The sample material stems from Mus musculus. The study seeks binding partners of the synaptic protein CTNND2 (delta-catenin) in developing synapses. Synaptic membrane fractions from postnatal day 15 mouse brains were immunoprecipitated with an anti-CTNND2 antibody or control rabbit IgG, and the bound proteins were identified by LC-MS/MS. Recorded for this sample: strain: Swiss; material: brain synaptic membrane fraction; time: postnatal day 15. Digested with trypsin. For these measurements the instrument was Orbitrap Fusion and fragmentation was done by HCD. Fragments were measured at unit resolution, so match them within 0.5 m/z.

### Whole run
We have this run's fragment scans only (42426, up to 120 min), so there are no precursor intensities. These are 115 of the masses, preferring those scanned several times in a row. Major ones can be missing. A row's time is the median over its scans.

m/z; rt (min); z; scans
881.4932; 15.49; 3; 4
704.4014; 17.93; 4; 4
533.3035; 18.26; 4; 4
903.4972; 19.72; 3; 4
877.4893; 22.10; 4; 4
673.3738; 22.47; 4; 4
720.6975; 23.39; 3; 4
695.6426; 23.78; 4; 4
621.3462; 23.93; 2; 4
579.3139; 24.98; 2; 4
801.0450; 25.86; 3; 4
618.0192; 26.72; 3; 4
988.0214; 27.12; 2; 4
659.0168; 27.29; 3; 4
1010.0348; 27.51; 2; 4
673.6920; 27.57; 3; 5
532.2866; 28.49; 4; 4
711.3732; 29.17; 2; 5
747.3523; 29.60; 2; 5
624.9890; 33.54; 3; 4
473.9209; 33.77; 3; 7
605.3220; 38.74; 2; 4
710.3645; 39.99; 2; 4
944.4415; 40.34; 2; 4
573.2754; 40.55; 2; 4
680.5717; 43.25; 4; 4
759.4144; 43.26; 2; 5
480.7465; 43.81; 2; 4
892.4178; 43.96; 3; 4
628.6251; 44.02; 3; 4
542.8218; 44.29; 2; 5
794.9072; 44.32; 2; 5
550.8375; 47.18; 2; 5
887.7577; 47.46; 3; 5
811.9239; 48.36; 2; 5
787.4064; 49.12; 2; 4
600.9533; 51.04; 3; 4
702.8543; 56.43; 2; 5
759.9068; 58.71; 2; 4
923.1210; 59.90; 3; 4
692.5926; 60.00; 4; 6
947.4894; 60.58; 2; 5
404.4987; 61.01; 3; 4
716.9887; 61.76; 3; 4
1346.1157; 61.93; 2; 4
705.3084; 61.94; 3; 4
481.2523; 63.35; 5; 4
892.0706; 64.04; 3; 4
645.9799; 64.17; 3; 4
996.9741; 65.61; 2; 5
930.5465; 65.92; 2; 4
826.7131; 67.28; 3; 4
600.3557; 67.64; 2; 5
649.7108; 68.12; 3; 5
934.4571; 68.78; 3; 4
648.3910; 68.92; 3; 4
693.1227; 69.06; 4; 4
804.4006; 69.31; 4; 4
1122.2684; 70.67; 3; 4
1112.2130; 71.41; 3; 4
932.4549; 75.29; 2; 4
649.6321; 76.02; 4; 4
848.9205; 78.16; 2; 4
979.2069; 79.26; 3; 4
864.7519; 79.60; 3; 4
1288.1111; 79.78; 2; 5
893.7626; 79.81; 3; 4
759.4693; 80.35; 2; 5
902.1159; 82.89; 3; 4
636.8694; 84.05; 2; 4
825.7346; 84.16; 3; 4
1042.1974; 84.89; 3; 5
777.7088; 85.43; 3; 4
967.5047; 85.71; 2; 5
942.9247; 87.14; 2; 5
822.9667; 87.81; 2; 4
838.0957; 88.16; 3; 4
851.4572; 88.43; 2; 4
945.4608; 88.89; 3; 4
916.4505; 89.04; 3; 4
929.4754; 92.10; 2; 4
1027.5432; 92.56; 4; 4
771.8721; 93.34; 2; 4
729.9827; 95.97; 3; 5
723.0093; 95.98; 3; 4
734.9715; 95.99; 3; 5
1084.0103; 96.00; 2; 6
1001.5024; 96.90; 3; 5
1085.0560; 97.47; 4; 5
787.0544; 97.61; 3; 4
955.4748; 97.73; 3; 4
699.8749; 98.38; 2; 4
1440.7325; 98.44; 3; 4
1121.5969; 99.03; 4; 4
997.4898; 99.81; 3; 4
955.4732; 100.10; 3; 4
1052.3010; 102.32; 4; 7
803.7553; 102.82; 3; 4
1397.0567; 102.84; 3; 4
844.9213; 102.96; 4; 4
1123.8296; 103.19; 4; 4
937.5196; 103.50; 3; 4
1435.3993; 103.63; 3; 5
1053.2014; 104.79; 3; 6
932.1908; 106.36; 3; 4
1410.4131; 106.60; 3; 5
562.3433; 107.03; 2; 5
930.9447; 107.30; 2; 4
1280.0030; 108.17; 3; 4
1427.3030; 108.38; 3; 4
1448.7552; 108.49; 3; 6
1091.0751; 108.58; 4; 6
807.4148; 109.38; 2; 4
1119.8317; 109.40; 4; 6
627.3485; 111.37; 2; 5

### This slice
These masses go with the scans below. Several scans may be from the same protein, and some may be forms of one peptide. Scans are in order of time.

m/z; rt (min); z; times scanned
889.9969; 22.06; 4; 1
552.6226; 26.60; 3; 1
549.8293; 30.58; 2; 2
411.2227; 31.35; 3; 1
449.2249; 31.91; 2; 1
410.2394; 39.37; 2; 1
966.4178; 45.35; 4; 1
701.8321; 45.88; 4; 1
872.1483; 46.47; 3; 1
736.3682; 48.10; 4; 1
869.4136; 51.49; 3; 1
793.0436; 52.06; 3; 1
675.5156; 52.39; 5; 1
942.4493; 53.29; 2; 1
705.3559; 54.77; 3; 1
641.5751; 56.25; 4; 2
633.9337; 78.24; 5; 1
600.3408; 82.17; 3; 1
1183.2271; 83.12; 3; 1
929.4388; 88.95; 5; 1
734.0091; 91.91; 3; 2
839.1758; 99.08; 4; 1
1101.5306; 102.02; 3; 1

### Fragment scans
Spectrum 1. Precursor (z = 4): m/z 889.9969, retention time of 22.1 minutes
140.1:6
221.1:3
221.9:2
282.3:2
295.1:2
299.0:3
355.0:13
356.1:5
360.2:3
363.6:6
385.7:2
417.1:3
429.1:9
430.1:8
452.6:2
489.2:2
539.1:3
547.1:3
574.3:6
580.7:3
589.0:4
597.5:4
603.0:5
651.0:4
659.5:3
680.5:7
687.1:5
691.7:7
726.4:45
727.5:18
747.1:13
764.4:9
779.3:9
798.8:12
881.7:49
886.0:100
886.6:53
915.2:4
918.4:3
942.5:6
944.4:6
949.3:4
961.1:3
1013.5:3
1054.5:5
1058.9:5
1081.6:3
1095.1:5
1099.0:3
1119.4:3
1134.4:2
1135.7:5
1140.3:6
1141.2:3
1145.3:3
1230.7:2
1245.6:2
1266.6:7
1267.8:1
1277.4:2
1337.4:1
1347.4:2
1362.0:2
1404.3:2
Peak labels: none made
Interpretation: no reliable match

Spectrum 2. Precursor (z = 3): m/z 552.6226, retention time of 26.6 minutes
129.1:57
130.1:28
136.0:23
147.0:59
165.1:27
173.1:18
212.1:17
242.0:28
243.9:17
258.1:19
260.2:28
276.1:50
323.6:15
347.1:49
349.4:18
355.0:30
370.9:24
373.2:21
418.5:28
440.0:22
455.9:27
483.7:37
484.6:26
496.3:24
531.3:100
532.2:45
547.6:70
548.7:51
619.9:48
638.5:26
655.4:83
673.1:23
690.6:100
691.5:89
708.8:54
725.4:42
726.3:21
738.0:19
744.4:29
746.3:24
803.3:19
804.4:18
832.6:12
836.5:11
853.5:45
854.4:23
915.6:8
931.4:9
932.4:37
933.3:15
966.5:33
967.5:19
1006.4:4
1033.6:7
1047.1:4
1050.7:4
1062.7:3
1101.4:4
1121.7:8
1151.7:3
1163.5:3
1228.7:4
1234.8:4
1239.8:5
Peak labels: y10(2+) = 531.3, b13(2+) = 690.6, b12(2+) = 655.4, y1 = 147.0, y1-18 = 129.1, y2 = 276.1, y3 = 347.1, b11(2+) = 619.9, y5(2+) = 260.2, immonium Y = 136.0, b3 = 440.0, y2-18 = 258.1, y8 = 832.6, b9-18 = 1006.4
Interpretation: FYEGVVELSLTAAEK
Probability correct: 95%
From: Nuclear pore complex protein Nup155 (Nup155, Q99P88)

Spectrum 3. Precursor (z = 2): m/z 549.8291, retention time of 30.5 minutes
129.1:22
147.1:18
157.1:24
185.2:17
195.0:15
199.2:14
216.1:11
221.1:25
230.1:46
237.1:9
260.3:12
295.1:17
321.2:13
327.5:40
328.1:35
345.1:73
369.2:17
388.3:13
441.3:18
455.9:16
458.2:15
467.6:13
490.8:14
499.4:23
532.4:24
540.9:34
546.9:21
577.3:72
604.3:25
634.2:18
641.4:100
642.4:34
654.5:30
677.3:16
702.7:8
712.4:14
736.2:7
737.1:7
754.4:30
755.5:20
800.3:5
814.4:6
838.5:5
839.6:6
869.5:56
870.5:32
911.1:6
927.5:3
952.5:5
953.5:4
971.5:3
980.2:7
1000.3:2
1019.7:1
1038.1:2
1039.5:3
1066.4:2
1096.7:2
Peak labels: y6 = 641.4, b3 = 345.1, y8 = 869.5, b2 = 230.1, b3-17 = 328.1, y6+i = 642.4, precursor-18(2+) = 540.9, y8+i = 870.5, y7 = 754.4, y9(2+) = 499.4, y1-18 = 129.1, y1 = 147.1, b4-17 = 441.3, b4 = 458.2, y3 = 388.3, y6(2+) = 321.2, y2 = 260.3, b8 = 839.6, b9 = 952.5, b9+i = 953.5
Interpretation: TQDLPGVKLK
Probability correct: 99%
From: Small ribosomal subunit protein uS12m (Mrps12, O35680)

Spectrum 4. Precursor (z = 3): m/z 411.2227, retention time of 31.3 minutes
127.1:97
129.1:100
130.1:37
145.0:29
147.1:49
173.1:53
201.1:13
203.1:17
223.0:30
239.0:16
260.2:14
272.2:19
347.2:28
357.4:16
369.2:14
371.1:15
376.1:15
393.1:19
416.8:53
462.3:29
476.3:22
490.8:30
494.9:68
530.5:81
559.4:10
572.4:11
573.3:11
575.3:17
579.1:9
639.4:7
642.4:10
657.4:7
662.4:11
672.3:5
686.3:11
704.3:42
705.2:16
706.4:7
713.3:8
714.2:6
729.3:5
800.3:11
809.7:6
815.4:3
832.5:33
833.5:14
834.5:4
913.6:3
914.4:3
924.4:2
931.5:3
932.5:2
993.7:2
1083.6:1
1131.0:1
Peak labels: y1-18 = 129.1, y10(2+) = 530.5, y9(2+) = 494.9, y7(2+) = 416.8, b2 = 173.1, y1 = 147.1, y6 = 704.3, y7 = 832.5, y4 = 462.3, a2 = 145.0, y3 = 347.2, y5 = 575.3, y6+i = 705.2, y2 = 260.2, y7+i = 833.5, b7-18 = 639.4, b7 = 657.4, y8-18 = 913.6, y7-17 = 815.4, y8 = 931.5, y8+i = 932.5
Interpretation: GDAGVKELDSLK
Probability correct: 99%
From: D-beta-hydroxybutyrate dehydrogenase, mitochondrial (Bdh1, Q80XN0)

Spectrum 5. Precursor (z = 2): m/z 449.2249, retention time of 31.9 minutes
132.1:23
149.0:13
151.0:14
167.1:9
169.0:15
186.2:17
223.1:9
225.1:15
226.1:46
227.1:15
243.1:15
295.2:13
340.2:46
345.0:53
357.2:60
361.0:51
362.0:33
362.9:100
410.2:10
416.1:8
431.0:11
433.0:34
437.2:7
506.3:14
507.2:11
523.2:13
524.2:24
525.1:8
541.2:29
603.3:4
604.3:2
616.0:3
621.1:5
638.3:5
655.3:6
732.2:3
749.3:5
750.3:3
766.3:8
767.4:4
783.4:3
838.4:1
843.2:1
Peak labels: y3 or b4 = 357.2, b3-17 = 226.1, y3-17 or b4-17 = 340.2, y5 or b6 = 541.2, b6-17 or y5-17 = 524.2, y1 = 132.1, b2 = 186.2, b3-18 = 225.1, b2-17 = 169.0, b3 = 243.1, b6-18 or y5-18 = 523.2, b8 = 766.3, b5-17 = 437.2, y6 = 655.3, b7-17 = 621.1, b8-17 = 749.3, b8+i = 767.4
Interpretation: ANGNPSPQL
Probability correct: 99%
From: Phospholipid transfer protein C2CD2L (C2cd2l, Q80X80)

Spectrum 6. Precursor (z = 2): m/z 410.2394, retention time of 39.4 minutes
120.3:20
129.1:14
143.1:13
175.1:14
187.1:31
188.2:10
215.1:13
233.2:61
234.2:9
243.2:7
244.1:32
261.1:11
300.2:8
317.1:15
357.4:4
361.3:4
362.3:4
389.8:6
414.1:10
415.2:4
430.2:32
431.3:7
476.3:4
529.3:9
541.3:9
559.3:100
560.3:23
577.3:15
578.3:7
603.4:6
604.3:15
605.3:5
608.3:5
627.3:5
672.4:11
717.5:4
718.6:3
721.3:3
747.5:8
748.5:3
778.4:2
Peak labels: y5 = 559.3, a2 = 233.2, y4 = 430.2, y5+i = 560.3, y3 = 317.1, y1 = 175.1, y6 = 672.4, b2 = 261.1, y5-18 = 541.3, y3-17 = 300.2, y4+i = 431.3, b2-18 = 243.2, b6-18 = 627.3
Interpretation: FIEIAAR
Probability correct: 90%
From: Heterogeneous nuclear ribonucleoprotein U (Hnrnpu, Q8VEK3)

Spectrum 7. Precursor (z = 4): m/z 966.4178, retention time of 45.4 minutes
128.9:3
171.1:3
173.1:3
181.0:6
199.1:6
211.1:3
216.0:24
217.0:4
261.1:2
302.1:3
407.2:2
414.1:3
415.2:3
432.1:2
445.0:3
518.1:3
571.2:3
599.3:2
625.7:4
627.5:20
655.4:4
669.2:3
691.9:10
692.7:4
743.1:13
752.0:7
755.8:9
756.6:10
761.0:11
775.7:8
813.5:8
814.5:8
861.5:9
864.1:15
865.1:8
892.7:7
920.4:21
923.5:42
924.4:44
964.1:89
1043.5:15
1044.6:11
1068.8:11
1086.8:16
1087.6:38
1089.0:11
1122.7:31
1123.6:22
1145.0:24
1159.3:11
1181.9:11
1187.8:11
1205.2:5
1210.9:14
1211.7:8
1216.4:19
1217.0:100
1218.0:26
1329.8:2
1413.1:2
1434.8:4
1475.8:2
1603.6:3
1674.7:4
Peak labels: y21(2+) = 1122.7, b2 = 216.0, y12(2+) = 627.5, y20(2+) = 1086.8, y16(2+) = 864.1, y10 or y19(2+) = 1043.5, y33-18(3+) or y33-17(3+) = 1210.9, y32-18(3+) or y32-17(3+) = 1181.9, b13(2+) = 761.0, b19(2+) or y29(3+) = 1068.8, y32(3+) = 1187.8, y13(2+) = 691.9, y14(2+) = 755.8, y15(2+) = 813.5, b2-17 = 199.1, b4-18 = 414.1, b4 = 432.1
Interpretation: SQSELDDQHDYDSVASDEDTDQEPLPSAGATRNNR
Probability correct: 90%
From: ARF GTPase-activating protein GIT1 (Git1, Q68FF6)

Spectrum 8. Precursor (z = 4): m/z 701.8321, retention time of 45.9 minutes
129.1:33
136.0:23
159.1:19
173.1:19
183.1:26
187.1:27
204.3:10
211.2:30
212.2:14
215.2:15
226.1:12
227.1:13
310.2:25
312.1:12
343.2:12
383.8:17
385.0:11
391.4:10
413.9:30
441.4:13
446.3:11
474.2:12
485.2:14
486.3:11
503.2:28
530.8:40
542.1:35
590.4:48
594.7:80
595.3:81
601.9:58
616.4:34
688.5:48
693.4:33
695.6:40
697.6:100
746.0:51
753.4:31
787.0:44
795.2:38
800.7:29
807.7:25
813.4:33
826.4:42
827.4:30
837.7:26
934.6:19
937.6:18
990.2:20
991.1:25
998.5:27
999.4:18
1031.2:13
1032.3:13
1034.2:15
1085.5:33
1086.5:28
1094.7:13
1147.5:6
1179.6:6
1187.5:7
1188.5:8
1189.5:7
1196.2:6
Peak labels: precursor-18(4+) = 697.6, b14(2+) = 746.0, b13(2+) = 688.5, y8 = 826.4, b11(2+) = 542.1, y6 = 616.4, y1-18 = 129.1, y11 = 1085.5, y8(2+) = 413.9, y5 = 503.2, y11+i = 1086.5, y2-17 = 187.1, y10 = 998.5, b2-18 = 183.1, immonium Y = 136.0, b19(2+) = 990.2, a2 = 173.1, y10+i = 999.4, b8(2+) = 383.8, y5-18 or b10(2+) = 485.2, b9(2+) = 441.4, y4 = 446.3, y2 = 204.3
Interpretation: LSRHGSGADSDYEN(+0.98)TQSGDPLLGLEGK
Probability correct: 80%
Next best: LSRHGSGADSDYENTQ(+0.98)SGDPLLGLEGK (prob. 5%); LSRHGSGADSDYENTQSGDPLLGLEGK isolated at M+1 (prob. 5%)
From: ARF GTPase-activating protein GIT1 (Git1, Q68FF6)

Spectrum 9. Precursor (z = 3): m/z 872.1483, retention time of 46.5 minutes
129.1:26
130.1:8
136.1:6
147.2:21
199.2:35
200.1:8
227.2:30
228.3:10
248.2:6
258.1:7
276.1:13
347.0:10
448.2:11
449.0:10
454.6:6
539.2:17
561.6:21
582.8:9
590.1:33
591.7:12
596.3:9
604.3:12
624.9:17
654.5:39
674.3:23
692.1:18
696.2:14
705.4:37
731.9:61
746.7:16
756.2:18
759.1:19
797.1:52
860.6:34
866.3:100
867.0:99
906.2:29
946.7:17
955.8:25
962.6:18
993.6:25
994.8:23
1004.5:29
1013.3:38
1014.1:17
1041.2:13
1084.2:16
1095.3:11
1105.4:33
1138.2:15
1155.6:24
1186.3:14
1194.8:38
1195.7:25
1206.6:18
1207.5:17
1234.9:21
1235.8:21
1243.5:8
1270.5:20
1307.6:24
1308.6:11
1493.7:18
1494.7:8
Peak labels: none made
Interpretation: unassigned

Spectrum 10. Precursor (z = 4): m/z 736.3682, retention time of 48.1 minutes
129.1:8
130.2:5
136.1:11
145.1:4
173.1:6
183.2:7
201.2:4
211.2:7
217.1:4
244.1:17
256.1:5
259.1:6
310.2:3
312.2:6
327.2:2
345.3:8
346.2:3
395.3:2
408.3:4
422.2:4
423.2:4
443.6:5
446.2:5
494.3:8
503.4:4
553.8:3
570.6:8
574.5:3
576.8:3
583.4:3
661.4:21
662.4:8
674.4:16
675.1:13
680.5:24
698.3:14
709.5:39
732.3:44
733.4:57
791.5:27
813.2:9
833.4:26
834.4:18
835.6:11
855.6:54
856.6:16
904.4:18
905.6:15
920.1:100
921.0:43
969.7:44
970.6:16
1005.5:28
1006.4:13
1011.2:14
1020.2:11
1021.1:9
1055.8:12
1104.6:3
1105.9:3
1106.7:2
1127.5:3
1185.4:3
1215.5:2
Peak labels: b16(2+) = 920.1, b15(2+) = 855.6, b17(2+) = 969.7, y7 = 732.3, b13(2+) = 709.5, y10 = 1005.5, y8 = 833.4, y6 = 661.4, y9 = 904.4, y8+i = 834.4, y2 = 244.1, y10+i = 1006.4, b19(2+) = 1055.8, immonium Y = 136.1, b18(2+) = 1020.2, y15(2+) = 813.2, y6+i = 662.4, b15(3+) = 570.6, y1-18 = 129.1, y3 = 345.3, y3(2+) = 173.1, y4 = 446.2, b4(2+) = 201.2, y11 = 1104.6, y3-18 = 327.2, y12-18 = 1215.5
Interpretation: KANSFQQVRSDGVYEEVTATASQTTPK
Probability correct: 99%
From: High affinity immunoglobulin gamma Fc receptor I (Fcgr1, P26151)

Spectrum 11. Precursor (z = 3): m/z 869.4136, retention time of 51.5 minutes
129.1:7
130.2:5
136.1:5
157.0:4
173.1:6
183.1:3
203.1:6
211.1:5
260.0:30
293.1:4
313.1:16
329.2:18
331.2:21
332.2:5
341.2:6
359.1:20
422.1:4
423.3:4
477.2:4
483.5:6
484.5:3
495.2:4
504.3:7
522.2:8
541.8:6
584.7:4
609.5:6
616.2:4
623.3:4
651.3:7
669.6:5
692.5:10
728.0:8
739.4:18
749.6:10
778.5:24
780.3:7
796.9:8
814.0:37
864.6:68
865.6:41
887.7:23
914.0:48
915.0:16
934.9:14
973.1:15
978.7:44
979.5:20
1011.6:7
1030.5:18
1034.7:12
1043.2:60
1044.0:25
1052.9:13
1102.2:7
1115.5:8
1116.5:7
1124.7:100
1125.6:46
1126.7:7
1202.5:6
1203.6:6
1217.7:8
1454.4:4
Peak labels: y21(2+) = 1124.7, y17(2+) = 864.6, y20(2+) = 1043.2, y18(2+) = 914.0, y19(2+) = 978.7, y16(2+) = 814.0, b3 = 260.0, y15(2+) = 778.5, a4 = 331.2, b4 = 359.1, y3 = 329.2, y13(2+) = 692.5, y21-18(2+) = 1115.5, y14(2+) = 728.0, b5 = 522.2, b6 = 651.3, b7 = 780.3, b5-18 = 504.3, y23(2+) = 1202.5, b4-18 = 341.2, b2 = 203.1, immonium Y = 136.1, y11(2+) = 584.7, y1-18 = 157.0, a6 = 623.3
Interpretation: SDGVYEEVTATASQTTPKEAPDGPR
Probability correct: 99%
From: High affinity immunoglobulin gamma Fc receptor I (Fcgr1, P26151)

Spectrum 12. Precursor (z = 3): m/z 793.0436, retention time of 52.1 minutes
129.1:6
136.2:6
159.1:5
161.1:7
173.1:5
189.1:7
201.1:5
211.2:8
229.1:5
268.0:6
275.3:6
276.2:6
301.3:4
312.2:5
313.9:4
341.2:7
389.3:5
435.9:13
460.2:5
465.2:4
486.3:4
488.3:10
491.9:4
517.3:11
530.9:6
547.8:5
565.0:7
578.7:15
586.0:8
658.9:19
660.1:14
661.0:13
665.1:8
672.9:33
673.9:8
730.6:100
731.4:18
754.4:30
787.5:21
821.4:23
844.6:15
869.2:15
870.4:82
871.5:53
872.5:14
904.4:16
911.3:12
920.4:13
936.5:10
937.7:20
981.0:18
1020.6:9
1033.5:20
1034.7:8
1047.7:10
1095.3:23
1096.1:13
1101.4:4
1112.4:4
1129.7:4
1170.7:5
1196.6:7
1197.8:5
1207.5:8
Peak labels: y19(3+) = 730.6, y8 = 870.4, y8+i = 871.5, b12(2+) = 672.9, b13(2+) = 754.4, y19(2+) = 1095.3, y9 = 1033.5, y16(2+) = 937.7, y17(2+) = 981.0, y15(2+) = 869.2, y8(2+) = 435.9, y9(2+) = 517.3, b11 = 1207.5, y10(2+) = 586.0, b2 = 189.1, a2 = 161.1, immonium Y = 136.2, b10(2+) = 530.9, y10 = 1170.7, b5-18 = 486.3
Interpretation: TSPMSHSFANFHYPGVQNLSR
Probability correct: 90%
From: WD repeat-containing protein 47 (Wdr47, Q8CGF6)

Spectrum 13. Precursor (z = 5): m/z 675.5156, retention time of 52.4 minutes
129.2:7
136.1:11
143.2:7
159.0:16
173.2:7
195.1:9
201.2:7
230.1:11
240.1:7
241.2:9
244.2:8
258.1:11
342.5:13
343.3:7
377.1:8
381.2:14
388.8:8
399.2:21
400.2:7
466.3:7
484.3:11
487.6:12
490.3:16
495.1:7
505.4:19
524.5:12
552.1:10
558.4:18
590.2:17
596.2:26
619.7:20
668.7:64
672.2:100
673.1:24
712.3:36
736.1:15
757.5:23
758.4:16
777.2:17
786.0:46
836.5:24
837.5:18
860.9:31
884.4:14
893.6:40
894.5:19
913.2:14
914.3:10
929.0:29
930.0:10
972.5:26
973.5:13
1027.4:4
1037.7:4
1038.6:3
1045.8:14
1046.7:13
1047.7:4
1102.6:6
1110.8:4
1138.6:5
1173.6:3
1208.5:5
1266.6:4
Peak labels: precursor-18(5+) = 672.2, y14(2+) or b15-18(2+) = 786.0, y16(2+) = 893.6, y23(3+) = 860.9, y17(2+) = 929.0, y16(3+) = 596.2, y18(2+) = 972.5, y15(2+) = 836.5, y13(2+) = 757.5, b4-17 = 399.2, y17(3+) = 619.7, y4 = 490.3, y16-18(2+) = 884.4, y19(2+) or y9 = 1045.8, immonium Y = 136.1, b2 = 258.1, a2 = 230.1, b2-17 = 241.2, y3 = 377.1, b2-18 = 240.1, b4-17+i = 400.2, b11-17 = 1138.6, y10 = 1208.5, b12-17 = 1266.6, y9-18 = 1027.4
Interpretation: QETGIAGHPTYQFSANTGPAHYMTEGHLAMR
Probability correct: 99%
From: Dual specificity tyrosine-phosphorylation-regulated kinase 1A (Dyrk1a, Q61214)

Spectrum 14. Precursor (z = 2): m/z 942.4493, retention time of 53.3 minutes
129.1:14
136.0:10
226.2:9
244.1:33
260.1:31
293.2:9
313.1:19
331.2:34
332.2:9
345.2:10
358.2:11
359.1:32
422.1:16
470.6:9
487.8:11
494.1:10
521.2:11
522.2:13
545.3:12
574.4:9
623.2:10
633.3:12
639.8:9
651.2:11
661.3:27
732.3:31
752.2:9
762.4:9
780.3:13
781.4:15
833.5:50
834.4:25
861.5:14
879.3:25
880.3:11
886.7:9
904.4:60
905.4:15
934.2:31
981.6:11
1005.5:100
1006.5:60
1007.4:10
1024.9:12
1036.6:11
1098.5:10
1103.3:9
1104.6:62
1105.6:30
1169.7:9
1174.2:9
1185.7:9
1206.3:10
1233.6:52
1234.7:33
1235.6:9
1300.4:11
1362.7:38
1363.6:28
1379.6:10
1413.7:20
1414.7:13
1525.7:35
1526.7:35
Relative to scan 11, the neutral mass is about 722.33 Da lighter. The peaks in common include that scan's b3, b4, b5, b6 and b7.
Peak labels: y10 = 1005.5, y11 = 1104.6, y10+i = 1006.5, y9 = 904.4, y12 = 1233.6, y8 = 833.5, y13 = 1362.7, y14+i = 1526.7, y14 = 1525.7, a4 = 331.2, y2 = 244.1, y12+i = 1234.7, b4 = 359.1, precursor-17(2+) = 934.2, b3 = 260.1, y7 = 732.3, y11+i = 1105.6, y13+i = 1363.6, y6 = 661.3, b8 = 879.3, y8+i = 834.4, y9+i = 905.4, y1-18 = 129.1, b7 = 780.3, b5 = 522.2, b6-18 = 633.3, b6 = 651.2, b8+i = 880.3, y3 = 345.2, immonium Y = 136.0, a6 = 623.2, a5 = 494.1, y5 = 574.4, y2-18 = 226.2, b7-18 = 762.4, a7 = 752.2
Interpretation: SDGVYEEVTATASQTTPK
Probability correct: 99%
From: High affinity immunoglobulin gamma Fc receptor I (Fcgr1, P26151)

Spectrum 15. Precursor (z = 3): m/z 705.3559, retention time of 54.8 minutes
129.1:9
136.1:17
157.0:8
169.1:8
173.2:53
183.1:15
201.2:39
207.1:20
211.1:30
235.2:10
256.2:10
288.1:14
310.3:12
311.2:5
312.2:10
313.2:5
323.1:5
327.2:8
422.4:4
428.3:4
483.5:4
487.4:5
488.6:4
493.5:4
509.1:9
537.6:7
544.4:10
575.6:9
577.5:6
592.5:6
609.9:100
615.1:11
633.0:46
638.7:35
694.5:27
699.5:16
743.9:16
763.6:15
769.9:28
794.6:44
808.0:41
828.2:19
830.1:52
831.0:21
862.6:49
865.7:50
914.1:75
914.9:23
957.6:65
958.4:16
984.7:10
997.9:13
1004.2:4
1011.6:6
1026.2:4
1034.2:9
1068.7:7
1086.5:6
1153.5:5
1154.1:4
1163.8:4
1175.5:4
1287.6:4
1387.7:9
Peak labels: y17(3+) = 609.9, y17(2+) = 914.1, y18(2+) = 957.6, a2 = 173.2, y15(2+) = 830.1, y16(2+) = 865.7, y14(2+) = 794.6, b2 = 201.2, y18(3+) = 638.7, y12(2+) = 694.5, b9 = 828.2, immonium Y = 136.1, y13(2+) = 743.9, b2-18 = 183.1, b3 = 288.1, y5 = 544.4, y12 = 1387.7, y1-18 = 157.0, y16(3+) = 577.5, y9 = 1086.5, y8(2+) = 487.4, a5 = 428.3
Interpretation: SLSPAATVTAELHYEQGSPR
Probability correct: 99%
From: Phospholipid transfer protein C2CD2L (C2cd2l, Q80X80)

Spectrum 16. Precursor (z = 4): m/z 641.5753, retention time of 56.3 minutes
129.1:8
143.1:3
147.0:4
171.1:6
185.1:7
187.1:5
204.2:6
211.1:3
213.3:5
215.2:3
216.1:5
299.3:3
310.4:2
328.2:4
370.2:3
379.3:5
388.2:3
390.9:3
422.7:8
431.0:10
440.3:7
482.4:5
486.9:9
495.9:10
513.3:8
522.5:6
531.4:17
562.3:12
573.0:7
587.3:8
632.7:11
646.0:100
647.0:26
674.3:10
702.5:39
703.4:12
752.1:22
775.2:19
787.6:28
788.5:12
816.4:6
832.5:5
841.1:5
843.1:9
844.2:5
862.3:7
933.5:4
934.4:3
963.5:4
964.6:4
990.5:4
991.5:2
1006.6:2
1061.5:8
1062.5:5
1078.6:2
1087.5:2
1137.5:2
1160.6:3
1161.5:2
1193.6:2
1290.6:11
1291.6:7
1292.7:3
Peak labels: y11(2+) = 646.0, y12(2+) = 702.5, y14(2+) or b21(3+) = 787.6, y13(2+) = 752.1, b7 = 775.2, b10(2+) = 531.4, y11 = 1290.6, b6 = 674.3, y11(3+) = 431.0, b9-18(2+) = 486.9, b10 = 1061.5, b5 = 587.3, y1-18 = 129.1, b8 = 862.3, y11+i = 1291.6, y7 = 816.4, y2 = 204.2, y8(2+) = 482.4, b10+i = 1062.5, y8 = 963.5, b9 = 990.5, y1 = 147.0, b11 = 1160.6, b7(2+) = 388.2, y9 = 1078.6, b9+i = 991.5, b11+i = 1161.5, y10 = 1193.6
Interpretation: SERDVSTSQAVLPDDFPRYPVGK
Probability correct: 99%
From: Insulin-like growth factor 2 (Igf2, P09535)

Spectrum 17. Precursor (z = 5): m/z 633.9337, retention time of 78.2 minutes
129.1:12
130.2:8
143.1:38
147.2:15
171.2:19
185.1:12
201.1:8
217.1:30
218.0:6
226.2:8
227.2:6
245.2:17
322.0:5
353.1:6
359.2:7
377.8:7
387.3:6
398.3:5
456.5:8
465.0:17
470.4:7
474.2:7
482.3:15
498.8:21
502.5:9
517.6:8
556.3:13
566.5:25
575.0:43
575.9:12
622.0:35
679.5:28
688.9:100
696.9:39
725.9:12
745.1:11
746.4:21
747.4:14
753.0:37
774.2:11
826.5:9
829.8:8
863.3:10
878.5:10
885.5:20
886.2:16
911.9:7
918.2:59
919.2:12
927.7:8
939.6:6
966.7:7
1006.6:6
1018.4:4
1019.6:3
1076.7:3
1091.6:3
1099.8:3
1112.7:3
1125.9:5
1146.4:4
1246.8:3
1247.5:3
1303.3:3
Peak labels: y24(3+) = 918.2, a2 = 143.1, y13(2+) = 753.0, y11(2+) = 622.0, y12(2+) = 679.5, y9(2+) = 498.8, y23(3+) = 885.5, b2 = 171.2, y1 = 147.2, y5-17 or y10(2+) = 556.3, y1-18 = 129.1, y7 = 826.5, b9(2+) = 502.5, y4 = 474.2, y8(2+) = 470.4, y3 = 359.2, a4 = 387.3, y8 = 939.6, b19-18(2+) = 1076.7
Interpretation: AVPFPPTHRLTSEEVFDMDGIPRVDVLK
Probability correct: 99%
From: Serine/threonine-protein phosphatase 2B catalytic subunit beta isoform (Ppp3cb, P48453)

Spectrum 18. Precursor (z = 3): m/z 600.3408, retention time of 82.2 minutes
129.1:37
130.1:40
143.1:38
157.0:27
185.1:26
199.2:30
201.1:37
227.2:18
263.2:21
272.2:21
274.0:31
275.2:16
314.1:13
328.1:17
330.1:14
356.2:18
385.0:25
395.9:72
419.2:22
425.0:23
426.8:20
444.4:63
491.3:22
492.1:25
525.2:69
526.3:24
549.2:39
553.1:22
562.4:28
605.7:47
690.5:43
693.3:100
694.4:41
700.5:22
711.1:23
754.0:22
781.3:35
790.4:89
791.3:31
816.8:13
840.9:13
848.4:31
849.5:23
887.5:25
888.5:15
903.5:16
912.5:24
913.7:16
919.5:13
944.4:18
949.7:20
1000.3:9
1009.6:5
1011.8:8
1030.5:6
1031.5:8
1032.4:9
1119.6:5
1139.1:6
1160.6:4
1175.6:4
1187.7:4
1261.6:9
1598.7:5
Peak labels: y7 = 693.3, y8 = 790.4, y8(2+) = 395.9, y5 = 525.2, y9(2+) = 444.4, y7+i = 694.4, y8+i = 791.3, a2 = 199.2, y1-18 = 157.0, y9 = 887.5, b9 = 912.5, y5+i = 526.3, y5(2+) = 263.2, y2 = 272.2, b2 = 227.2, y10 = 944.4, b9+i = 913.7, y9+i = 888.5, y11 = 1031.5, b10 = 1009.6, a12 = 1175.6
Interpretation: LLAELDLSGPPPAPGVPR
Probability correct: 90%
From: GTP-binding protein REM 2 (Rem2, Q8VEL9)

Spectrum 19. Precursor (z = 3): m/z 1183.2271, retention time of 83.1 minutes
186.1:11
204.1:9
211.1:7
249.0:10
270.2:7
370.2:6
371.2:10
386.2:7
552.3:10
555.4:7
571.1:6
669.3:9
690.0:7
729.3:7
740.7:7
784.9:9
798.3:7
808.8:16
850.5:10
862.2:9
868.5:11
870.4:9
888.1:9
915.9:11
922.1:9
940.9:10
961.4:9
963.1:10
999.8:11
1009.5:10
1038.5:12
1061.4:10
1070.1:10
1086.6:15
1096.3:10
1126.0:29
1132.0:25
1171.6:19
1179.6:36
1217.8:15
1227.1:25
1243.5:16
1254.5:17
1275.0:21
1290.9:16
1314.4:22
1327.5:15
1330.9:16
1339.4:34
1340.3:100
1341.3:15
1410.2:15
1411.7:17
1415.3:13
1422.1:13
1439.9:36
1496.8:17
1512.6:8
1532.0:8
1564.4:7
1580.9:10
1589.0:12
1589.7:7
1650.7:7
Peak labels: none made
Interpretation: none found

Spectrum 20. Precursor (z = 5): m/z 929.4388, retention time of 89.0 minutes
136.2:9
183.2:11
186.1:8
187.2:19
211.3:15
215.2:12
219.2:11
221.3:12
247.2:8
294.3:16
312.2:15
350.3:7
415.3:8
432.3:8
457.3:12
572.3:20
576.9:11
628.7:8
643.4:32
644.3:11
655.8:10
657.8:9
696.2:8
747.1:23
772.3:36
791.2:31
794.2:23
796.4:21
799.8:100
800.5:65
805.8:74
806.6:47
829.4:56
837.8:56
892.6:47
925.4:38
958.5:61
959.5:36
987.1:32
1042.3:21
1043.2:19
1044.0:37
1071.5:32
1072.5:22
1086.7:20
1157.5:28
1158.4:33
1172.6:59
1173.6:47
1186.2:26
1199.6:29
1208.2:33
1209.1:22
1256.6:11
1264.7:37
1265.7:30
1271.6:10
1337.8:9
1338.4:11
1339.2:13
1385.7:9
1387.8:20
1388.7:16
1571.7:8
Peak labels: none made
Interpretation: none found

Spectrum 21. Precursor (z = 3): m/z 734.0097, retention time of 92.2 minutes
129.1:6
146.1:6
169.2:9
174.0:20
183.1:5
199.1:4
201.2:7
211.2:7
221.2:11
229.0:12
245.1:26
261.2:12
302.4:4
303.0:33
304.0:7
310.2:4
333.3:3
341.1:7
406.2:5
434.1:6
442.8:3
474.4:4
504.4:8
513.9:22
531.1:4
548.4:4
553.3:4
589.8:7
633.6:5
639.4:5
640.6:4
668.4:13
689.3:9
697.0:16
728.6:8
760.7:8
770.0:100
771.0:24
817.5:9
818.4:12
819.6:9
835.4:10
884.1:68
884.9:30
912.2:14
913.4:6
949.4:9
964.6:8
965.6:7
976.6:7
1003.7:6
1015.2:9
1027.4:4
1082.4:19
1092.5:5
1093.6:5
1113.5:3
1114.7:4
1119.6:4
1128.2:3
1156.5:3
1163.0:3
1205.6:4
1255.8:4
Peak labels: y13(2+) = 770.0, y15(2+) = 884.1, b2 = 303.0, y2-17 = 245.1, y13(3+) = 513.9, b1 = 174.0, y14(2+) = 835.4, y16(2+) = 949.4, y1-18 = 129.1, a1 = 146.1, b3 = 434.1, a3 = 406.2, y9 = 1114.7, y4 = 474.4, b4 = 531.1, b17(2+) = 1027.4
Interpretation: (+42.01)-MEMPMPPDDQELRNVIDK
Probability correct: 99%
From: Calcium homeostasis endoplasmic reticulum protein (Cherp, Q8CGZ0)

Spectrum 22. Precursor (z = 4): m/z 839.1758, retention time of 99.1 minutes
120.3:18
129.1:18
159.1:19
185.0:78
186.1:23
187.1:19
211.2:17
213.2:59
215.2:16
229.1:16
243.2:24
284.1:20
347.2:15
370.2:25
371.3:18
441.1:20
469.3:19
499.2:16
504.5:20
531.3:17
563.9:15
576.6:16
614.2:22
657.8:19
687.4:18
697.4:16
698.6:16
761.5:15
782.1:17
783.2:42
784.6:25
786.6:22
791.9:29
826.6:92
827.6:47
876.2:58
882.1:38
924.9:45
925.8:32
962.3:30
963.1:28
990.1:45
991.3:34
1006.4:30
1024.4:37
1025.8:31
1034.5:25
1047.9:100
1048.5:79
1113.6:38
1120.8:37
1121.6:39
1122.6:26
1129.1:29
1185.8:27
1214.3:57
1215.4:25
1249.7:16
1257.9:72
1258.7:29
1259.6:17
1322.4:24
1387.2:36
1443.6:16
Peak labels: y19(2+) or y30(3+) = 1047.9, y15(2+) = 826.6, a2 = 185.0, y23(2+) = 1257.9, b2 = 213.2, y16(2+) = 876.2, y22(2+) = 1214.3, y25(3+) = 924.9, y18(2+) = 990.1, y14(2+) = 783.2, y24(3+) = 882.1, b12 = 1113.6, y20(2+) = 1120.8, y29(3+) = 1024.4, y21(2+) = 1185.8, a5 = 370.2, y24(2+) = 1322.4, b3 = 284.1, b6 = 469.3, y6-18 = 687.4, y1-18 = 129.1, immonium F = 120.3, y26(2+) = 1443.6, y3 = 347.2
Interpretation: VLAGGALEESGEFDDLVSALRSGEVFDKDLSK
Probability correct: 90%
From: Disheveled-associated activator of morphogenesis 2 (Daam2, Q80U19)

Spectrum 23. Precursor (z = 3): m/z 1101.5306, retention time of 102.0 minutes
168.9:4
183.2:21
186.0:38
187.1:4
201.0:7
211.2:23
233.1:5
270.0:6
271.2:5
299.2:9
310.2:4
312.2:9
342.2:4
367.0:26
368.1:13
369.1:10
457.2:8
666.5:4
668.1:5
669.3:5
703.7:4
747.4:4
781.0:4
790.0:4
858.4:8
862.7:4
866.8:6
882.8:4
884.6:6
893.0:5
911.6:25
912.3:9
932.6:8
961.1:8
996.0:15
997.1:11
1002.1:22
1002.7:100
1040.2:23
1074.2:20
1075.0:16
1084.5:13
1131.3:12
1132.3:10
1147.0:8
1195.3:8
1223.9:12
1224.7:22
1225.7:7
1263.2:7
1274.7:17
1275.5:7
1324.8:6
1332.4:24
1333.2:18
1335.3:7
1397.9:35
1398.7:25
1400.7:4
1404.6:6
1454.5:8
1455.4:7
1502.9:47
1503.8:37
Peak labels: y26(2+) = 1502.9, b2 = 186.0, y24(2+) = 1397.9, y15(2+) = 911.6, y23(2+) = 1332.4, y27(3+) = 1040.2, y18(2+) = 1074.2, y22(2+) or b23-18(2+) = 1274.7, y21(2+) = 1223.9, y19(2+) = 1131.3, b3 = 299.2, b17(2+) = 912.3, y16(2+) = 961.1, y25(2+) = 1454.5, y11 = 1324.8, b15-18(2+) = 781.0
Interpretation: ANIPIMDTGENPEVPFPRDMIDLEANFEK
Probability correct: 99%
From: V-type proton ATPase 116 kDa subunit a 1 (Atp6v0a1, Q9Z1G4)

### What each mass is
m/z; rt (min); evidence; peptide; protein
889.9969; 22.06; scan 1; unknown; -
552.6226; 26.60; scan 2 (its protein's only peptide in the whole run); FYEGVVELSLTAAEK; Nup155 (rests on one peptide)
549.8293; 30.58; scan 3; TQDLPGVKLK; Mrps12
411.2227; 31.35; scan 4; GDAGVKELDSLK; Bdh1
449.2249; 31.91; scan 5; ANGNPSPQL; C2cd2l
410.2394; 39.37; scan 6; FIEIAAR; Hnrnpu
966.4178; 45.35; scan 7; SQSELDDQHDYDSVASDEDTDQEPLPSAGATRNNR; Git1
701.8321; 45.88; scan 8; LSRHGSGADSDYEN(+0.98)TQSGDPLLGLEGK (modification uncertain); Git1
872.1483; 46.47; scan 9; unknown; -
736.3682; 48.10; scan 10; KANSFQQVRSDGVYEEVTATASQTTPK; Fcgr1
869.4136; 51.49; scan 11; SDGVYEEVTATASQTTPKEAPDGPR; Fcgr1
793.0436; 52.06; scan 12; TSPMSHSFANFHYPGVQNLSR; Wdr47
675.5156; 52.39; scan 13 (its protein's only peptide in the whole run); QETGIAGHPTYQFSANTGPAHYMTEGHLAMR; Dyrk1a (rests on one peptide)
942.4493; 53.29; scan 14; SDGVYEEVTATASQTTPK; Fcgr1
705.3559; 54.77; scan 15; SLSPAATVTAELHYEQGSPR; C2cd2l
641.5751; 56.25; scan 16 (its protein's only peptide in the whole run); SERDVSTSQAVLPDDFPRYPVGK; Igf2 (rests on one peptide)
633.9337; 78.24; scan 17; AVPFPPTHRLTSEEVFDMDGIPRVDVLK; Ppp3cb
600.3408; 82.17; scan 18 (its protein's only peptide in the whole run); LLAELDLSGPPPAPGVPR; Rem2 (rests on one peptide)
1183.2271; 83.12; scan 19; unknown; -
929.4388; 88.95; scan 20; unknown; -
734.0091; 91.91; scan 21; (+42.01)-MEMPMPPDDQELRNVIDK; Cherp
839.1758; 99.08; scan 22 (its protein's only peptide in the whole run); VLAGGALEESGEFDDLVSALRSGEVFDKDLSK; Daam2 (rests on one peptide)
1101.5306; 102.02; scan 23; ANIPIMDTGENPEVPFPRDMIDLEANFEK; Atp6v0a1

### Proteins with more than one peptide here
- Scans 5 and 15: 2 peptides of Phospholipid transfer protein C2CD2L (C2cd2l, Q80X80). These scans cover residues 394-413 and 698-706 of its 706 residues.
- Scans 7 and 8: 2 peptides of ARF GTPase-activating protein GIT1 (Git1, Q68FF6). These scans cover residues 382-416 and 596-622 of its 770 residues.
- Scans 10, 11 and 14: 3 peptides of High affinity immunoglobulin gamma Fc receptor I (Fcgr1, P26151). These scans cover residues 344-377 of its 404 residues.